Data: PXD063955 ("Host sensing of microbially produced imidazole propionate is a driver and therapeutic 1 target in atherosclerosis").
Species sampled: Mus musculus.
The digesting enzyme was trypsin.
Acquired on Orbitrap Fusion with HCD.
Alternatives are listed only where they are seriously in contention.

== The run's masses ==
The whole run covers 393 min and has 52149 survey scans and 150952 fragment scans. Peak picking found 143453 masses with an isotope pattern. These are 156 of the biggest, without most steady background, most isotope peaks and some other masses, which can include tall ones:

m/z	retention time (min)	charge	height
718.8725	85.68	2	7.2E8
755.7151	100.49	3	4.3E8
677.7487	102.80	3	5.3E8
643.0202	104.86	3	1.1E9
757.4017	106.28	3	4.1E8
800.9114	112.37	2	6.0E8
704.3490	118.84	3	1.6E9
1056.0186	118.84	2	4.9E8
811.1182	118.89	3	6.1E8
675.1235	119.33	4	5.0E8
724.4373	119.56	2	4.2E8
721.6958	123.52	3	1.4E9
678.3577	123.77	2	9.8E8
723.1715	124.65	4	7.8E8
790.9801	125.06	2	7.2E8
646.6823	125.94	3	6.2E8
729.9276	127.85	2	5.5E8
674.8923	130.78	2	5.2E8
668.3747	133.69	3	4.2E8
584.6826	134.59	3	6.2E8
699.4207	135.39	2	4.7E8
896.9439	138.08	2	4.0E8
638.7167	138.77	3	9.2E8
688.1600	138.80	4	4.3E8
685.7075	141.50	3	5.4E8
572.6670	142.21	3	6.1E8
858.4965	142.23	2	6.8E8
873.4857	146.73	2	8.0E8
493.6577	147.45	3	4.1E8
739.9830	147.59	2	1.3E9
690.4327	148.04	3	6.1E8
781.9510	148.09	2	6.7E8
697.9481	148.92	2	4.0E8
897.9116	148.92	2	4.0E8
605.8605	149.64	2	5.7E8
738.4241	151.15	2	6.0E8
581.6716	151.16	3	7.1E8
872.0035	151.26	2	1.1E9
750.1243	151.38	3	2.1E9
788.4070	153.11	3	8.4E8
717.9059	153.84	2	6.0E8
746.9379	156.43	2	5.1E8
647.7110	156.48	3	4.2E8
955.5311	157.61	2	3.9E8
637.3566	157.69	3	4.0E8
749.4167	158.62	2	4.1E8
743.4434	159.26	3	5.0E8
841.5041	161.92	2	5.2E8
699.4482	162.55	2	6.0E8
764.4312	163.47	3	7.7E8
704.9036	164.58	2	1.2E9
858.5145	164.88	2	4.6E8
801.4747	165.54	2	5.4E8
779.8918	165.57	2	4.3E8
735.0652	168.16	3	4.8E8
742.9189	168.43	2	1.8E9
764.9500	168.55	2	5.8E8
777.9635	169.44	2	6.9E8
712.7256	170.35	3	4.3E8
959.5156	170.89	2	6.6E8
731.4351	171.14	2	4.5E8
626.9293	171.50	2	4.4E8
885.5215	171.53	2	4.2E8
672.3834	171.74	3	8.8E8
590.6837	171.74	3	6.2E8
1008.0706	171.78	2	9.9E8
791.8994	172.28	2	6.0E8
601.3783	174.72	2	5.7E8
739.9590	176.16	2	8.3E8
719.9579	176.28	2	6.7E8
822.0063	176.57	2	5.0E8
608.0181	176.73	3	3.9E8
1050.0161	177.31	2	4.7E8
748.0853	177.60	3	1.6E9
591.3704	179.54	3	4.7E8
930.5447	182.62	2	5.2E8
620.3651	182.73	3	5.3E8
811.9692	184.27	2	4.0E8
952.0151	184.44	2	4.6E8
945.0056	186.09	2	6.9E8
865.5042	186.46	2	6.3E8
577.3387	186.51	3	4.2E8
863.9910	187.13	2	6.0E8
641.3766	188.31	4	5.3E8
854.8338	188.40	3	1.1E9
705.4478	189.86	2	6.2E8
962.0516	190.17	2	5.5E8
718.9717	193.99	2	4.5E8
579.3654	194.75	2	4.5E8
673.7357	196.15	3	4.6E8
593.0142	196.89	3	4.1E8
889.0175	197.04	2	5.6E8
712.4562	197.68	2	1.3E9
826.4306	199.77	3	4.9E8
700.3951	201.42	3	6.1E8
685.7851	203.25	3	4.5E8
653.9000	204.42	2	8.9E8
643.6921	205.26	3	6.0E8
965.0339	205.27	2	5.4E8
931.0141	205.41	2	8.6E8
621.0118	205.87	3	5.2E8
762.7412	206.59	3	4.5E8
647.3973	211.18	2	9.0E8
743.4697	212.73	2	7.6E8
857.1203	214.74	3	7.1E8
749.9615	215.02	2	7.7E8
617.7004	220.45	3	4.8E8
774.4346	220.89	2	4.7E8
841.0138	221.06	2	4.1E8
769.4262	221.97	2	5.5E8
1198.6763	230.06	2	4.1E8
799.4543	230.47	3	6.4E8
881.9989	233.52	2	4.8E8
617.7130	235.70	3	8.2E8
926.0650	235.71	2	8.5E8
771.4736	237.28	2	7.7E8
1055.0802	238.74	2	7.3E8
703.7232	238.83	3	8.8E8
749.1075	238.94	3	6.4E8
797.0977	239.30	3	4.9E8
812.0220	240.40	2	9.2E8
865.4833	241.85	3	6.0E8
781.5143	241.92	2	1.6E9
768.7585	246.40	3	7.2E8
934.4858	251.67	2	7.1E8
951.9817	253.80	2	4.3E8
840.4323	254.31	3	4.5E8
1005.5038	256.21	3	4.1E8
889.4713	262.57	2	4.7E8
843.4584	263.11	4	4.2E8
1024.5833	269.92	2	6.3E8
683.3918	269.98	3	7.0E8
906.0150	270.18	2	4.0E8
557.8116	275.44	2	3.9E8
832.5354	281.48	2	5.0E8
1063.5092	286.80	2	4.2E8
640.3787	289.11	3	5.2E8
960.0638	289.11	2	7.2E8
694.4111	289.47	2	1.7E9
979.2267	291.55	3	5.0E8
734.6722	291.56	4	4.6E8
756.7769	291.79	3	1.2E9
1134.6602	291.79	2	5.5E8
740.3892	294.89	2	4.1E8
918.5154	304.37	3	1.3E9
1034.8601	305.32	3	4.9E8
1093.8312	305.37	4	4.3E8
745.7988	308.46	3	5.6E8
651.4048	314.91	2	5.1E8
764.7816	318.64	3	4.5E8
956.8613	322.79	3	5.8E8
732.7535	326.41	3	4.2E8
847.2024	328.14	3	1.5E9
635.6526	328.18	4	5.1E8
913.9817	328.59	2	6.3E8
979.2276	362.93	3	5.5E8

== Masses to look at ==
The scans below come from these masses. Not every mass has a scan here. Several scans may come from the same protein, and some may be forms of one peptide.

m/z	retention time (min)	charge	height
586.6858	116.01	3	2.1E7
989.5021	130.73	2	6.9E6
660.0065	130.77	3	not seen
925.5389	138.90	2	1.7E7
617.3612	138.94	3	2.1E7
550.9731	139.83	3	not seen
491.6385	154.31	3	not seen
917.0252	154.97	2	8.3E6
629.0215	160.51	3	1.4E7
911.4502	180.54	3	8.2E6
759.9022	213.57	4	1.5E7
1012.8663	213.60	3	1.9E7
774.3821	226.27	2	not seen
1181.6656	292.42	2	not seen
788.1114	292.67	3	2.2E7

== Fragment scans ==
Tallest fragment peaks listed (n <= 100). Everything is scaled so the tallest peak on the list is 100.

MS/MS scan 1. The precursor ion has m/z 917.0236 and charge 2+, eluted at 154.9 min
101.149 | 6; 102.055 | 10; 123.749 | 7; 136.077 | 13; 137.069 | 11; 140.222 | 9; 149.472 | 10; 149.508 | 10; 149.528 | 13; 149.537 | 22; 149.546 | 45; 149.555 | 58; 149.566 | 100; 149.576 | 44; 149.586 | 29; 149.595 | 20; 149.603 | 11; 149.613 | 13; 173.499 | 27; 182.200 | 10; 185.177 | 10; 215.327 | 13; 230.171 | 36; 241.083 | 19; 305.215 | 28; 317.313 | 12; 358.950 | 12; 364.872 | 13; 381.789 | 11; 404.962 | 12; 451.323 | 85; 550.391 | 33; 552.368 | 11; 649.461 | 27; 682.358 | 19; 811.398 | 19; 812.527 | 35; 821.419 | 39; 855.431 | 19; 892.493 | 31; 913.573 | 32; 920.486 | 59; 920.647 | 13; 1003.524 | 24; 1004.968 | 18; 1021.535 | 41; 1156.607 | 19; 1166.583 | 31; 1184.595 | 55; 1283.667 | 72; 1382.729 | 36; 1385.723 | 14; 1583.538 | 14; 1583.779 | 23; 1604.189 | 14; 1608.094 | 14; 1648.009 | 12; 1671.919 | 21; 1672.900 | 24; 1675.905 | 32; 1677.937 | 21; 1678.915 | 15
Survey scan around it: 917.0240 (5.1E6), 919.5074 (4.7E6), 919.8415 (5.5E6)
Interpretation: [+304.2071]-QQYN[-17.0265]VTYVVK[+304.2071] (0.30) or [+304.2071]-Q[-17.0265]QYNVTYVVK[+304.2071] (0.20) or [+304.2071]-QQ[-17.0265]YNVTYVVK[+304.2071] (0.20) or another sequence or form (0.30)
Positional isomers that this scan does not fully resolve.
From: Filamin-B (Flnb, Q80X90), if the peptide is right
Peak annotations for the first candidate:
- 451.323: y1
- 550.391: y2
- 649.461: y3
- 812.527: y4
- 913.573: y5
- 821.419: b4
- 920.486: b5
- 1021.535: b6
- 1184.595: b7
- 1283.667: b8
- 1382.729: b9
- 1003.524: b6-H2O
- 1166.583: b7-H2O
- 892.493: a5
- 1156.607: a7
- 136.077: Imm-Y
- 305.215: intact tag

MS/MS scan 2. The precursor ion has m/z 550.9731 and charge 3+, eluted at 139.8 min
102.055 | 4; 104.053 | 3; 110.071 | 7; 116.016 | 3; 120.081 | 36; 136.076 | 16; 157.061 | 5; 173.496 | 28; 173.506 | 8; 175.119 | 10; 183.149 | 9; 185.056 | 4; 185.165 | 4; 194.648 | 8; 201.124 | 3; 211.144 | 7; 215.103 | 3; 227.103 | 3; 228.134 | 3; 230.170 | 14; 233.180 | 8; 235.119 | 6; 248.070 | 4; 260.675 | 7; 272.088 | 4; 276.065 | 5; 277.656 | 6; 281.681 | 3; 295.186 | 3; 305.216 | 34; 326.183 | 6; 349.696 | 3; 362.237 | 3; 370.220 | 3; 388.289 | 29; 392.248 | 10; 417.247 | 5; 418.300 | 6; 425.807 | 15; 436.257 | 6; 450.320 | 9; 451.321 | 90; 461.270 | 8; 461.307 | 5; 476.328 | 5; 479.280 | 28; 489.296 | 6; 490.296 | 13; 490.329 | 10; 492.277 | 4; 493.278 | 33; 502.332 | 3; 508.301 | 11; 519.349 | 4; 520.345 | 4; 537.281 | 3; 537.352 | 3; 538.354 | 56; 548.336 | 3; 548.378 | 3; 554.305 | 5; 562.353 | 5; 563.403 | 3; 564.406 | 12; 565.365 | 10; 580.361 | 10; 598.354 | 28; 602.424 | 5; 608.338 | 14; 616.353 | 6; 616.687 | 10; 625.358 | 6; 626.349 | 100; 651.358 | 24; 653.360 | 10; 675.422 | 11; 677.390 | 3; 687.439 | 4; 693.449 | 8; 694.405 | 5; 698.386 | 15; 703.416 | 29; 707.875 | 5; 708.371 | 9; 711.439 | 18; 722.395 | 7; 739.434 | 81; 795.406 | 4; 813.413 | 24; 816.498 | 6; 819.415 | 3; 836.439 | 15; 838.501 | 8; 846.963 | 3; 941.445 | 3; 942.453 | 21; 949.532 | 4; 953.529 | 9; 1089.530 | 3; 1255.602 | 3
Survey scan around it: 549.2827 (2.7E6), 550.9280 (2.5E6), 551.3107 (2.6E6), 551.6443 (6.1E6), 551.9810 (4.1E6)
Interpretation: [+304.2071]-SSFLVDC[+57.0215]SK[+304.2071] (0.99)
From: Filamin-B (Flnb, Q80X90)
Peak annotations:
- 451.321: y1
- 538.354: y2
- 698.386: y3
- 349.696: y3++
- 813.413: y4
- 392.248: b1
- 479.280: b2
- 626.349: b3
- 739.434: b4
- 838.501: b5
- 953.529: b6
- 520.345: y2-H2O
- 260.675: y2-H2O++
- 795.406: y4-H2O
- 461.270: b2-H2O
- 608.338: b3-H2O
- 598.354: a3
- 711.439: a4
- 215.103: int(VD)
- 248.070: int(C[+57.0215]S)
- 276.065: int(DC[+57.0215])
- 120.081: Imm-F
- 305.216: intact tag
Another precursor seems to contribute: [+304.2071]-MGPLINAPHLER (3+, m/z 551.31): y1 175.119, y3 417.247, b2 493.278, y4 554.305, y5 651.358, b4 703.416, y6 722.395, b5 816.498, y7 836.439

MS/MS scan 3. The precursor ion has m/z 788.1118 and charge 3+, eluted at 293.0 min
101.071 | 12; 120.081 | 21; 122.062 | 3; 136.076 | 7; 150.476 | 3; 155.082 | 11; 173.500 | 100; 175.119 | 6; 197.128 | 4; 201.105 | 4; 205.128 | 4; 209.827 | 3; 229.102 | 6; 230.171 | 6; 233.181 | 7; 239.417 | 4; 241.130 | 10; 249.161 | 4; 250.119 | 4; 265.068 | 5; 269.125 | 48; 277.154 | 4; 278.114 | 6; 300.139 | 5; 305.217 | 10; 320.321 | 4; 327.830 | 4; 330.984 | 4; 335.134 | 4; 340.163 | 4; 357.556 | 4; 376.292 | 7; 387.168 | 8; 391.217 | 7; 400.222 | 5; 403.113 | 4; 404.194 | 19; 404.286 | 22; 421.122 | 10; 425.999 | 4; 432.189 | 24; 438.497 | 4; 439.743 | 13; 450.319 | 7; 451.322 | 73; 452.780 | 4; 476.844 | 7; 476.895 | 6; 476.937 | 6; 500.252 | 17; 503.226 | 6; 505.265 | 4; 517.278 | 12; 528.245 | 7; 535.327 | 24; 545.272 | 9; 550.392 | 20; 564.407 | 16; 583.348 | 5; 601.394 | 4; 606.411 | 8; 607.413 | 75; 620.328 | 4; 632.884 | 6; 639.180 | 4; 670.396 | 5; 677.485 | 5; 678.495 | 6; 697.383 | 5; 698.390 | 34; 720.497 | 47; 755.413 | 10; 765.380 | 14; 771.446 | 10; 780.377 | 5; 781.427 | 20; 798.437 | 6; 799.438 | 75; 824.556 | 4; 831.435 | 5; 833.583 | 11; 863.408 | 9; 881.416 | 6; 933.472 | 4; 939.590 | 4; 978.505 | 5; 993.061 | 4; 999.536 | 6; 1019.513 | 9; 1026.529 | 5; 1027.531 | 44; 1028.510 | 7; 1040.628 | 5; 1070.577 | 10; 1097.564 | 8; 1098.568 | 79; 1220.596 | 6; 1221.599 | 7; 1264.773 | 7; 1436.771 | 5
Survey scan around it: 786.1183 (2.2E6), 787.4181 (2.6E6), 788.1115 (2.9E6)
Interpretation: [+304.2071]-VMYTPMAPGNYLIGVK[+304.2071] (0.99)
From: Filamin-B (Flnb, Q80X90)
Peak annotations:
- 451.322: y1
- 550.392: y2
- 607.413: y3
- 720.497: y4
- 833.583: y5
- 1264.773: y9
- 632.884: y9++
- 404.286: b1
- 535.327: b2
- 698.390: b3
- 799.438: b4
- 1027.531: b6
- 1098.568: b7
- 781.427: b4-H2O
- 376.292: a1
- 670.396: a3
- 771.446: a4
- 999.536: a6
- 1070.577: a7
- 155.082: int(PG)
- 201.105: int(PM-CO)
- 229.102: int(PM)
- 249.161: int(YL-CO)
- 250.119: int(NY-CO)
- 269.125: int(PGN)
- 277.154: int(YL)
- 278.114: int(NY)
- 300.139: int(PMA)
- 335.134: int(GNY)
- 340.163: int(APGN)
- 432.189: int(PGNY)
- 545.272: int(PGNYL)
- 136.076: Imm-Y
- 305.217: intact tag

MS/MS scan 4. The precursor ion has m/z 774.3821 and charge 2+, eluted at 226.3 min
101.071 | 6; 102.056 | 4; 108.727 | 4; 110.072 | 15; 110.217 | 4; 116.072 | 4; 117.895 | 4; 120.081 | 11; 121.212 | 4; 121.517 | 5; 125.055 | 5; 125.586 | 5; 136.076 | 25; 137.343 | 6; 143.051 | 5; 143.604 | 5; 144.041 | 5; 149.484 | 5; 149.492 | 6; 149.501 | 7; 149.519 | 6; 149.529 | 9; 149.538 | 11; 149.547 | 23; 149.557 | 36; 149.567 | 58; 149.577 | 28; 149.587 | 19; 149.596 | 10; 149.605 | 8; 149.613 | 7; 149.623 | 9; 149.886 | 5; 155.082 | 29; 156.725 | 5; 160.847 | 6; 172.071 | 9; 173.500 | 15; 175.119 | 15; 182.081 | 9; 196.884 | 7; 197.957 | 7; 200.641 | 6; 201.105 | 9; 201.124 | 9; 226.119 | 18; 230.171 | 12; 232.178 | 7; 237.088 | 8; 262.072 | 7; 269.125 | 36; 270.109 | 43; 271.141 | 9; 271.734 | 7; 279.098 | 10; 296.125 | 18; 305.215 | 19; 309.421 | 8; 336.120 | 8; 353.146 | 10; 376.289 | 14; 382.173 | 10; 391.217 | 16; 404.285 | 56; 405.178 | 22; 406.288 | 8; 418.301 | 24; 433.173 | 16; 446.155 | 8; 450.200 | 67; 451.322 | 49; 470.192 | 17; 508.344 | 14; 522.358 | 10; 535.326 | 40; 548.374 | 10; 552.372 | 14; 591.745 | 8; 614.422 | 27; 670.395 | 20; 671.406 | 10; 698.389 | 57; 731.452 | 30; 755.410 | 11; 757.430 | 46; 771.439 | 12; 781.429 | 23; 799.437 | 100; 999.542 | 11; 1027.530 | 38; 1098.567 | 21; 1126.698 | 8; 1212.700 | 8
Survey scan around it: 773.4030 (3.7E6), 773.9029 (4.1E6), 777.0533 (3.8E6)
Compared with scan 3, this peptide measures about 814.56 Da lighter. Shared peaks include scan 3's b1, b2, b3, b4, b6 and b7. Moved by the same mass: scan 3's y9 to 450.200 (y4 here).
Interpretation: [+304.2071]-VMYTPMAPGNY (0.99)
From: Filamin-B (Flnb, Q80X90)
Peak annotations:
- 182.081: y1
- 296.125: y2
- 353.146: y3
- 450.200: y4
- 404.285: b1
- 535.326: b2
- 698.389: b3
- 799.437: b4
- 1027.530: b6
- 1098.567: b7
- 279.098: y2-NH3
- 336.120: y3-NH3
- 433.173: y4-NH3
- 781.429: b4-H2O
- 376.289: a1
- 670.395: a3
- 771.439: a4
- 226.119: int(APG)
- 269.125: int(PGN)
- 136.076: Imm-Y
- 305.215: intact tag

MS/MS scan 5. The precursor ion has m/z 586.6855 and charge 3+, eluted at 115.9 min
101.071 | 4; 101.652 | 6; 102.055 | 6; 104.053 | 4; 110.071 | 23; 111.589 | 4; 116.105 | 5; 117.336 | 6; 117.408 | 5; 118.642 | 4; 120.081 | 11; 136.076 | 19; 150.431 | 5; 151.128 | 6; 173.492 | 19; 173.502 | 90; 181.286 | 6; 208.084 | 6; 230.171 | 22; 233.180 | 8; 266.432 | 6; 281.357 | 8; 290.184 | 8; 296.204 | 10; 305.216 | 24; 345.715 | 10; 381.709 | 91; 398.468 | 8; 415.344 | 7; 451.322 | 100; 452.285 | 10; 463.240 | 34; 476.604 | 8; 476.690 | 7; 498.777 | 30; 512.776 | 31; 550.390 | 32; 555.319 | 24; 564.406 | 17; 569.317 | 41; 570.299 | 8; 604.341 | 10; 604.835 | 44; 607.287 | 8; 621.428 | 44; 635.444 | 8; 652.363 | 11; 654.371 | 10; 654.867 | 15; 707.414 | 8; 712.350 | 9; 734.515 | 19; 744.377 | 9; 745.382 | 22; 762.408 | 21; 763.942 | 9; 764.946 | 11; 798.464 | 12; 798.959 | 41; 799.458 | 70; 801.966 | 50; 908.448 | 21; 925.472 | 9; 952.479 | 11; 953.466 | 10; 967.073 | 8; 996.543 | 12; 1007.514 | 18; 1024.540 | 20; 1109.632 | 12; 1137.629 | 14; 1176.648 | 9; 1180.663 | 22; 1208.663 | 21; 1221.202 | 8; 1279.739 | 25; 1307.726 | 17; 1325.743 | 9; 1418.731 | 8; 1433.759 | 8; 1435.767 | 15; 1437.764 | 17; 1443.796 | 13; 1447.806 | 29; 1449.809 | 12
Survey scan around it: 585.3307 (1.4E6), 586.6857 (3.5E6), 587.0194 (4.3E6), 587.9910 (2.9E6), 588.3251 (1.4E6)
Interpretation: [+304.2071]-ERGDYVLAVK[+304.2071] (0.95)
From: Filamin-B (Flnb, Q80X90)
Peak annotations:
- 451.322: y1
- 550.390: y2
- 621.428: y3
- 734.515: y4
- 762.408: b4
- 381.709: b4++
- 925.472: b5
- 463.240: b5++
- 1024.540: b6
- 512.776: b6++
- 1137.629: b7
- 569.317: b7++
- 1208.663: b8
- 604.835: b8++
- 1307.726: b9
- 654.371: b9++
- 745.382: b4-NH3
- 908.448: b5-NH3
- 1007.514: b6-NH3
- 996.543: a6
- 1109.632: a7
- 1180.663: a8
- 1279.739: a9
- 102.055: Imm-E
- 136.076: Imm-Y
- 305.216: intact tag
- 654.867: b9++ M+1

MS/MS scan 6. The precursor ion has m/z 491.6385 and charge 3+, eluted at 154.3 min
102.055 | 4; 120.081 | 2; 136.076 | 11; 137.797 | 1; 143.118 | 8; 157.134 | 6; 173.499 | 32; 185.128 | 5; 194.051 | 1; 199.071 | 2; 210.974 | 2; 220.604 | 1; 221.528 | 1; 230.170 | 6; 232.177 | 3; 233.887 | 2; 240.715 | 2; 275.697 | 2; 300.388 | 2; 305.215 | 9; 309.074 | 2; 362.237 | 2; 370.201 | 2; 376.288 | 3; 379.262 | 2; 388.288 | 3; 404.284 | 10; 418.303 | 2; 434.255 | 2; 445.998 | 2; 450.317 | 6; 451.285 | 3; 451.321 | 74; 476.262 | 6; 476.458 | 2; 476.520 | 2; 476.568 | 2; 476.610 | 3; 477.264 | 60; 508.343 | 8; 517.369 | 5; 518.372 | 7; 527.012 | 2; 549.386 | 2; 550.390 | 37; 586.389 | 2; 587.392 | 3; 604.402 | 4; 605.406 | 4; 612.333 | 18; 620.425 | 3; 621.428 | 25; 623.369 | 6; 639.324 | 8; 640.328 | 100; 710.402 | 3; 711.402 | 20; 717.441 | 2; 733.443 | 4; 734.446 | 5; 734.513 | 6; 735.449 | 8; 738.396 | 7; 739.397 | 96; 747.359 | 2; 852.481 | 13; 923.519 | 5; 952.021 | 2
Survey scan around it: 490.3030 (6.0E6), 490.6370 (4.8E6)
Compared with scan 5, this peptide measures about 285.14 Da lighter. The peaks in common include that scan's y1, y2, y3 and y4. Moved by the same mass: that scan's b4 to 477.264 (b2 here), b5 to 640.328 (b3 here), b6 to 739.397 (b4 here), b7 to 852.481 (b5 here), b8 to 923.519 (b6 here).
Interpretation: [+304.2071]-GDYVLAVK[+304.2071] (0.99)
From: Filamin-B (Flnb, Q80X90)
Peak annotations:
- 451.321: y1
- 550.390: y2
- 275.697: y2++
- 621.428: y3
- 734.513: y4
- 362.237: b1
- 477.264: b2
- 640.328: b3
- 739.397: b4
- 852.481: b5
- 923.519: b6
- 604.402: y3-NH3
- 612.333: a3
- 711.402: a4
- 157.134: int(LA-CO)
- 185.128: int(LA)
- 136.076: Imm-Y
- 305.215: intact tag

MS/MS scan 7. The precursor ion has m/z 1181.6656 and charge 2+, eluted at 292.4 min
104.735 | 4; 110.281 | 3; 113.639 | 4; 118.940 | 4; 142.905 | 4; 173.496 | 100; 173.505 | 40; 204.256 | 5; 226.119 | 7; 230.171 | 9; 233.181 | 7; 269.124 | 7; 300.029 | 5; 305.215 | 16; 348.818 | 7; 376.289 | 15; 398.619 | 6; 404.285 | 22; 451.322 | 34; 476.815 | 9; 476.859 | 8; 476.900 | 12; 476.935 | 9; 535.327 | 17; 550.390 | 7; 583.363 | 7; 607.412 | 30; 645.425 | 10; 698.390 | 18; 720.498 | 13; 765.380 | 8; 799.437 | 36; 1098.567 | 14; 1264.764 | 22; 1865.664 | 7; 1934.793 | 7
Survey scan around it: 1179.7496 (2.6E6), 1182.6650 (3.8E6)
The same neutral mass as scan 3, in a different charge state. The peaks in common include scan 3's b3, b4, b7, y1, y2, y3, y4 and y9.
Interpretation: [+304.2071]-VMYTPMAPGNYLIGVK[+304.2071] (0.99)
From: Filamin-B (Flnb, Q80X90)
Peak annotations:
- 451.322: y1
- 550.390: y2
- 607.412: y3
- 720.498: y4
- 1264.764: y9
- 404.285: b1
- 535.327: b2
- 698.390: b3
- 799.437: b4
- 1098.567: b7
- 376.289: a1
- 226.119: int(APG)
- 269.124: int(PGN)
- 305.215: intact tag

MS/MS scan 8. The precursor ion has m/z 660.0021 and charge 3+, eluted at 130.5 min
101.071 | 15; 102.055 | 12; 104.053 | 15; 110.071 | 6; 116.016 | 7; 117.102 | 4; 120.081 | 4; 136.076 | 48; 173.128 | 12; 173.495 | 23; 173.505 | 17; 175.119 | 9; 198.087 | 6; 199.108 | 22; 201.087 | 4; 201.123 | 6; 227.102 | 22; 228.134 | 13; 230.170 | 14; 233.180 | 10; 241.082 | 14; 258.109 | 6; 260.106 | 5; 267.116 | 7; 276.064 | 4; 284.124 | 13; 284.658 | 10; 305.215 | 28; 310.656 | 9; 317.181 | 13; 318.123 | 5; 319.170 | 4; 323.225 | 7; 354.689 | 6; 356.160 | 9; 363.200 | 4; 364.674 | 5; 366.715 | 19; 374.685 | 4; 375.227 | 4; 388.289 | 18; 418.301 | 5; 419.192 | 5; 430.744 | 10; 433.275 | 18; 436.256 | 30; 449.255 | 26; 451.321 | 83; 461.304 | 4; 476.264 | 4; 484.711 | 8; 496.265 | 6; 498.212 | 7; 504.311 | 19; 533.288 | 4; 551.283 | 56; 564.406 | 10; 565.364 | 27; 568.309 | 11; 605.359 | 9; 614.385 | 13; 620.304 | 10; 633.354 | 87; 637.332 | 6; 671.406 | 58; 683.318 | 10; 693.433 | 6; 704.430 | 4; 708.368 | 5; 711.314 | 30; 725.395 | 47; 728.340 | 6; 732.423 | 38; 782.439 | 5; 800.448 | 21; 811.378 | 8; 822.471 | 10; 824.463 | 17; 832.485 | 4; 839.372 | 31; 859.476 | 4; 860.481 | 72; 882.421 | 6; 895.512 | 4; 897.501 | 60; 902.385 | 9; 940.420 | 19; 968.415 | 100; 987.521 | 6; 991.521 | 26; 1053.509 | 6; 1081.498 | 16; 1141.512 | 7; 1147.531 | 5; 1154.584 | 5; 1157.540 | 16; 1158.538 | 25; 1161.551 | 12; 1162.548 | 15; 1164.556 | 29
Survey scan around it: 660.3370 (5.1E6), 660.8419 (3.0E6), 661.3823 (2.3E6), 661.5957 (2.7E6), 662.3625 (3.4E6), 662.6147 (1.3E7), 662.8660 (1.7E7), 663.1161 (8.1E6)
Interpretation: [+304.2071]-MDC[+57.0215]QEIPEGYK[+304.2071] (0.99)
From: Filamin-B (Flnb, Q80X90)
Peak annotations:
- 451.321: y1
- 614.385: y2
- 671.406: y3
- 800.448: y4
- 897.501: y5
- 449.255: y5++
- 436.256: b1
- 551.283: b2
- 711.314: b3
- 839.372: b4
- 968.415: b5
- 1081.498: b6
- 782.439: y4-H2O
- 683.318: a3
- 811.378: a4
- 940.420: a5
- 1053.509: a6
- 284.124: int(PEG)
- 101.071: Imm-Q
- 102.055: Imm-E
- 104.053: Imm-M
- 136.076: Imm-Y
- 305.215: intact tag
Another precursor seems to contribute: [+304.2071]-QAEVQMYVC[+57.0215]NK[+304.2071] (3+, m/z 660.02): b2 504.311, y2 565.364, b3 633.354, y3 725.395, b4 732.423, y4 824.463, b5 860.481, y5 987.521, b6 991.521, b7 1154.584

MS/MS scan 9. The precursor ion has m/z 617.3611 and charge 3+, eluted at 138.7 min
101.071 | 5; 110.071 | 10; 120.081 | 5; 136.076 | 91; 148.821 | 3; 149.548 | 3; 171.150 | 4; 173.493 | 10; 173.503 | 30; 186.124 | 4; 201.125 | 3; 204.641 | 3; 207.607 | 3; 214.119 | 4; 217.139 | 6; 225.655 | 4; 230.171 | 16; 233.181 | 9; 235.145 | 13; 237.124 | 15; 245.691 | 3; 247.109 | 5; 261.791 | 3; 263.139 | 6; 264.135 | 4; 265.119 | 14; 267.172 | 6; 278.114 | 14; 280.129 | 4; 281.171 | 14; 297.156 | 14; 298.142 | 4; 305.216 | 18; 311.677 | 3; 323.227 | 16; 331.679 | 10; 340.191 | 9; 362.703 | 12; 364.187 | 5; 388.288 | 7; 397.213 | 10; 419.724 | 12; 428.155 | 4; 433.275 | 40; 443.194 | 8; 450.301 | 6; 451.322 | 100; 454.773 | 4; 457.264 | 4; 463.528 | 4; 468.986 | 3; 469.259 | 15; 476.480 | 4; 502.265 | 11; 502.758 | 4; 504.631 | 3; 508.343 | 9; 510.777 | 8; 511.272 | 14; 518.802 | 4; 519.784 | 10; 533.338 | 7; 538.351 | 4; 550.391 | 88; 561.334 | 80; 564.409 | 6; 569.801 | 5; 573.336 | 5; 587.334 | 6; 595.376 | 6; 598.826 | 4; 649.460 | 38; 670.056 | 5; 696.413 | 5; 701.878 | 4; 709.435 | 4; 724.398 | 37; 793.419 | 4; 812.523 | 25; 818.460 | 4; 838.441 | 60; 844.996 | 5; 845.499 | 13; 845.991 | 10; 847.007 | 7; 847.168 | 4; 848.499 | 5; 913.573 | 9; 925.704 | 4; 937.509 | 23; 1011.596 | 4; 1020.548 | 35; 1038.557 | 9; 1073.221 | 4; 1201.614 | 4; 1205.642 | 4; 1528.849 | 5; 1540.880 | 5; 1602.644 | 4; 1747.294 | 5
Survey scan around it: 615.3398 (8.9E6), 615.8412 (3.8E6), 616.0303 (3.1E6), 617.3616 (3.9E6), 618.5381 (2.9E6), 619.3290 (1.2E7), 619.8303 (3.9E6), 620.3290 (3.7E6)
Interpretation: [+304.2071]-QQYNVTYVVK[+304.2071] (0.99)
From: Filamin-B (Flnb, Q80X90)
Peak annotations:
- 451.322: y1
- 550.391: y2
- 649.460: y3
- 812.523: y4
- 913.573: y5
- 433.275: b1
- 561.334: b2
- 724.398: b3
- 838.441: b4
- 937.509: b5
- 1038.557: b6
- 1201.614: b7
- 1020.548: b6-H2O
- 533.338: a2
- 186.124: int(NV-CO)
- 201.125: int(VT)
- 214.119: int(NV)
- 235.145: int(YV-CO)
- 237.124: int(TY-CO)
- 247.109: int(TY-H2O)
- 263.139: int(YV)
- 265.119: int(TY)
- 278.114: int(YN)
- 364.187: int(VTY)
- 101.071: Imm-Q
- 136.076: Imm-Y
- 305.216: intact tag

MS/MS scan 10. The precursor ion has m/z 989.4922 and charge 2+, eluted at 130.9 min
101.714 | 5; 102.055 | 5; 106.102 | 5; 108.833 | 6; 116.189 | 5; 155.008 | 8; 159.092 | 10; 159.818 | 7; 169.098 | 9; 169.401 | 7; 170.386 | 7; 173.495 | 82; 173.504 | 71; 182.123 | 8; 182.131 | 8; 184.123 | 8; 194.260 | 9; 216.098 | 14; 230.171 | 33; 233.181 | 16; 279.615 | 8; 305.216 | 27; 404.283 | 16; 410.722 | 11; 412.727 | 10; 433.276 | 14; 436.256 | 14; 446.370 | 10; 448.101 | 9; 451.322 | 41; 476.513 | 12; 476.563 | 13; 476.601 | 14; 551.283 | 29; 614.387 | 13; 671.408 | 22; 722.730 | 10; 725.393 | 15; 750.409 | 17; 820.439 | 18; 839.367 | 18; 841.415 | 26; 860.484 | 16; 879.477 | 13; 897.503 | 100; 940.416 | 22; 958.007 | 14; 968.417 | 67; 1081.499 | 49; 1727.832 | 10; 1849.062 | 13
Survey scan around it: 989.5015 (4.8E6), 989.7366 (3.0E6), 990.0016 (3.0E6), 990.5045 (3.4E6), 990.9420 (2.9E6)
The same neutral mass as scan 8, at another charge and at about the same time. Shared peaks include that scan's b2, b4, b5, b6, y1, y2, y3 and y5.
Interpretation: [+304.2071]-MDC[+57.0215]QEIPEGYK[+304.2071] (0.90)
From: Filamin-B (Flnb, Q80X90)
Peak annotations:
- 451.322: y1
- 614.387: y2
- 671.408: y3
- 897.503: y5
- 436.256: b1
- 551.283: b2
- 839.367: b4
- 968.417: b5
- 1081.499: b6
- 940.416: a5
- 102.055: Imm-E
- 305.216: intact tag

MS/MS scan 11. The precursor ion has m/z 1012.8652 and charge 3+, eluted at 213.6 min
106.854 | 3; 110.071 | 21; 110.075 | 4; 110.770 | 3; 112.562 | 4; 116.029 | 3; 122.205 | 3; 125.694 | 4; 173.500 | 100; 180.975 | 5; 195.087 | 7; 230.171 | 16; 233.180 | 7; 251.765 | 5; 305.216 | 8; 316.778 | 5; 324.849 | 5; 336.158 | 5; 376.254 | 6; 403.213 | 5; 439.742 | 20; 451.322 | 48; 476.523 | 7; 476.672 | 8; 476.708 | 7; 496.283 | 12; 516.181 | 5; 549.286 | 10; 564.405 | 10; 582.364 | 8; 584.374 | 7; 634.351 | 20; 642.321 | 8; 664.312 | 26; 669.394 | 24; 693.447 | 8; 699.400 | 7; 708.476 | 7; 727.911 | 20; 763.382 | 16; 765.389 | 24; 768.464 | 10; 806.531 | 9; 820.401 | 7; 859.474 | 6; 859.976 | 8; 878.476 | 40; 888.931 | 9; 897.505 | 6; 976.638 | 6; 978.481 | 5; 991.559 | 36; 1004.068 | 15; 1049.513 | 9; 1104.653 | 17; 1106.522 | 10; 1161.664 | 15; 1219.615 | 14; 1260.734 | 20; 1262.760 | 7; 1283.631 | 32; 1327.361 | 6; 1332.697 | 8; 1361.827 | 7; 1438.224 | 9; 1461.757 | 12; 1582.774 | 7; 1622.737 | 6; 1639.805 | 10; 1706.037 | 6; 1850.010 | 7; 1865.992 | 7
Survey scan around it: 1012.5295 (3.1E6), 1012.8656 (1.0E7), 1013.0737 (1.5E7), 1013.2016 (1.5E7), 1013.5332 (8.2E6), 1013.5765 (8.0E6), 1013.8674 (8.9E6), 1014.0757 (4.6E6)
Interpretation: [+304.2071]-AGSNMLLIGVHGPTTPC[+57.0215]EEVSMK[+304.2071] (0.99)
From: Filamin-B (Flnb, Q80X90)
Peak annotations:
- 451.322: y1
- 582.364: y2
- 669.394: y3
- 768.464: y4
- 897.505: y5
- 1283.631: y8
- 642.321: y8++
- 1582.774: y11
- 1639.805: y12
- 820.401: y12++
- 888.931: y13++
- 376.254: b1
- 634.351: b4
- 765.389: b5
- 878.476: b6
- 991.559: b7
- 1104.653: b8
- 1161.664: b9
- 1260.734: b10
- 699.400: b11++
- 727.911: b12++
- 1219.615: b21-NH3++
- 195.087: int(HG)
- 516.181: int(PC[+57.0215]EE)
- 110.071: Imm-H
- 305.216: intact tag
Another precursor seems to contribute: [+304.2071]-EDDVGTGAGLLEIK[+304.2071] (2+, m/z 1013.08): b2 549.286, y2 564.405, b3 664.312, y3 693.447, b4 763.382, y4 806.531, y6 976.638, b8 1049.513, y10 1262.760, b11 1332.697

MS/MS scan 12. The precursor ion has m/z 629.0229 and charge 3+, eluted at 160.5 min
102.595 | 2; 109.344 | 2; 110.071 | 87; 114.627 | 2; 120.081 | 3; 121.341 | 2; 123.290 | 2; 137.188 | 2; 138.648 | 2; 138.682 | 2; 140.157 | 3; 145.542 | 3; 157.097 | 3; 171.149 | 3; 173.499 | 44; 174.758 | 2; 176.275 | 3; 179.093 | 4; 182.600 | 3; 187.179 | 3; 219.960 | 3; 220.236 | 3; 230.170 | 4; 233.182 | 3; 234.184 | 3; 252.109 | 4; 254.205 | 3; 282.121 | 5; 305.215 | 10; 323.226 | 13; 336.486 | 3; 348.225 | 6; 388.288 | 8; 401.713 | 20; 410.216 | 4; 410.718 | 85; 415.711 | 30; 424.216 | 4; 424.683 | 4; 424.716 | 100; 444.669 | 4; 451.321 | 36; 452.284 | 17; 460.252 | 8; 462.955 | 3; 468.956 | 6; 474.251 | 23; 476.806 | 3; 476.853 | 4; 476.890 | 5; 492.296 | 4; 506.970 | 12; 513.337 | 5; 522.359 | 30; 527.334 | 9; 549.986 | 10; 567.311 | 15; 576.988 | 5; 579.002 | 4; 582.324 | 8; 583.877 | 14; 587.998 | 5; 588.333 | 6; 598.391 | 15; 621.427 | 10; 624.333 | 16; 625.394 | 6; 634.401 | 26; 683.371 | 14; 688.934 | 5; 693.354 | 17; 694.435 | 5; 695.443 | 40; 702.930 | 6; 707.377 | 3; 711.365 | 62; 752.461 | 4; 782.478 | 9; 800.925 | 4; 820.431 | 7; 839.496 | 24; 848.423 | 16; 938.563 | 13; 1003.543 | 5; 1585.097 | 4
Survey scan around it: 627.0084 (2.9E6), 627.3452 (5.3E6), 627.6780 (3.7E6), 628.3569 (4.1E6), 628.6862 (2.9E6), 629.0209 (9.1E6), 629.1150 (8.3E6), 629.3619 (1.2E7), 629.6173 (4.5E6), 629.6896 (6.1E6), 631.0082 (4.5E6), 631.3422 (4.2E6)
Interpretation: [+304.2071]-FN[+0.9840]GSHVVGSPFK[+304.2071] (0.99)
From: Filamin-B (Flnb, Q80X90)
Peak annotations:
- 451.321: y1
- 598.391: y2
- 695.443: y3
- 348.225: y3++
- 782.478: y4
- 839.496: y5
- 938.563: y6
- 452.284: b1
- 567.311: b2
- 624.333: b3
- 711.365: b4
- 848.423: b5
- 424.716: b5++
- 474.251: b6++
- 693.354: b4-H2O
- 415.711: b5-H2O++
- 683.371: a4
- 820.431: a5
- 157.097: int(VG)
- 282.121: int(GSH)
- 110.071: Imm-H
- 120.081: Imm-F
- 305.215: intact tag

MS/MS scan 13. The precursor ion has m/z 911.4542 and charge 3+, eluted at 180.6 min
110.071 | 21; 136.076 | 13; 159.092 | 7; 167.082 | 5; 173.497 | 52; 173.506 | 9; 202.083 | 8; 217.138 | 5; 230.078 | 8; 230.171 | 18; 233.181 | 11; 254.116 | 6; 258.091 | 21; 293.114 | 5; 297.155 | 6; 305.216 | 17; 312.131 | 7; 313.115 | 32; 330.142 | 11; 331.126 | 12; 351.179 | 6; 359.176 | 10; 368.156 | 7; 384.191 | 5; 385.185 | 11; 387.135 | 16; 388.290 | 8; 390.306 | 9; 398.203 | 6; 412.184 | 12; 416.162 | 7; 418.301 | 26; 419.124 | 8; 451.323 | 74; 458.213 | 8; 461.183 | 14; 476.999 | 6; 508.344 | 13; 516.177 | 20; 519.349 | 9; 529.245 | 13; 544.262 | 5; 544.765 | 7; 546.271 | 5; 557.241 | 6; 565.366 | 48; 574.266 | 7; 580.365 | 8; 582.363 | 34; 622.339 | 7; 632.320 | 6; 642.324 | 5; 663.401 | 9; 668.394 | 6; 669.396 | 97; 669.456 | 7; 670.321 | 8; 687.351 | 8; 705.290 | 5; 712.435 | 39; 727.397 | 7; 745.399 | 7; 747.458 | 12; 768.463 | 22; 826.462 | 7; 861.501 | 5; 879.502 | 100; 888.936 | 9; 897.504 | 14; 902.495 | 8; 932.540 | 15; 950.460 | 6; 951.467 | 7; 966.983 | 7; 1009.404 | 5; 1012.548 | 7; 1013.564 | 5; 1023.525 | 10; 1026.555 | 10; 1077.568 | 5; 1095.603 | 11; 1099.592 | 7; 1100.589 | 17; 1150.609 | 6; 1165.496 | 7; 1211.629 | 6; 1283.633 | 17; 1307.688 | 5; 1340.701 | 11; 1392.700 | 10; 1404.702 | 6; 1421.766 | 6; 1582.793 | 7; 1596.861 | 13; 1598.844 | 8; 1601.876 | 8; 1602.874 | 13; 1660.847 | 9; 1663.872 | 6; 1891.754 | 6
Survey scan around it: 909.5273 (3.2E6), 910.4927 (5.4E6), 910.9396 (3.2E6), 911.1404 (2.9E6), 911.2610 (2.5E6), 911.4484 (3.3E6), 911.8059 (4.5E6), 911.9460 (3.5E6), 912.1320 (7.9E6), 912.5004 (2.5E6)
Relative to scan 11, this peptide measures about 304.23 Da lighter. The peaks in common include scan 11's y2, y3, y4, y5, y8, y8++, y11 and y13++.
Interpretation: AGSNMLLIGVHGPTTPC[+57.0215]EEVSMK[+304.2071] (0.90)
From: Filamin-B (Flnb, Q80X90)
Peak annotations:
- 451.323: y1
- 582.363: y2
- 669.396: y3
- 768.463: y4
- 897.504: y5
- 1026.555: y6
- 1283.633: y8
- 642.324: y8++
- 1582.793: y11
- 888.936: y13++
- 966.983: y15++
- 1023.525: y16++
- 330.142: b4
- 461.183: b5
- 574.266: b6
- 687.351: b7
- 1150.609: b12
- 879.502: y5-H2O
- 312.131: b4-H2O
- 313.115: b4-NH3
- 557.241: b6-NH3
- 670.321: b7-NH3
- 546.271: a6
- 351.179: int(GVHG)
- 359.176: int(NML)
- 387.135: int(PC[+57.0215]E)
- 419.124: int(C[+57.0215]EE)
- 516.177: int(PC[+57.0215]EE)
- 110.071: Imm-H
- 305.216: intact tag

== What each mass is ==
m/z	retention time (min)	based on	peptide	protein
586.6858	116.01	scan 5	[+304.2071]-ERGDYVLAVK[+304.2071]	Flnb
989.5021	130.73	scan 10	[+304.2071]-MDC[+57.0215]QEIPEGYK[+304.2071]	Flnb
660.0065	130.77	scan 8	[+304.2071]-MDC[+57.0215]QEIPEGYK[+304.2071]	Flnb
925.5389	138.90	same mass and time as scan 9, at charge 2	[+304.2071]-QQYNVTYVVK[+304.2071]	Flnb
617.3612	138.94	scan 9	[+304.2071]-QQYNVTYVVK[+304.2071]	Flnb
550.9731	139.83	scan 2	[+304.2071]-SSFLVDC[+57.0215]SK[+304.2071]	Flnb
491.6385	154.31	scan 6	[+304.2071]-GDYVLAVK[+304.2071]	Flnb
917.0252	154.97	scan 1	[+304.2071]-QQYN[-17.0265]VTYVVK[+304.2071] (only a guess)	Flnb, if the peptide is right
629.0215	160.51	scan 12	[+304.2071]-FN[+0.9840]GSHVVGSPFK[+304.2071]	Flnb
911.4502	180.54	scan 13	AGSNMLLIGVHGPTTPC[+57.0215]EEVSMK[+304.2071]	Flnb
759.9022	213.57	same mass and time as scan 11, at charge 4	[+304.2071]-AGSNMLLIGVHGPTTPC[+57.0215]EEVSMK[+304.2071]	Flnb
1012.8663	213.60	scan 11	[+304.2071]-AGSNMLLIGVHGPTTPC[+57.0215]EEVSMK[+304.2071]	Flnb
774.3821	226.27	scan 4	[+304.2071]-VMYTPMAPGNY	Flnb
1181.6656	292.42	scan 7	[+304.2071]-VMYTPMAPGNYLIGVK[+304.2071]	Flnb
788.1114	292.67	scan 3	[+304.2071]-VMYTPMAPGNYLIGVK[+304.2071]	Flnb

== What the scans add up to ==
- Scans 2, 3, 4, 5, 6, 7, 8, 9, 10, 11, 12 and 13: 9 peptides of Filamin-B (Flnb, Q80X90). These scans cover residues 2361-2372, 2429-2455, 2531-2562 and 2567-2586 of its 2602 residues. Scan 1 may belong here too.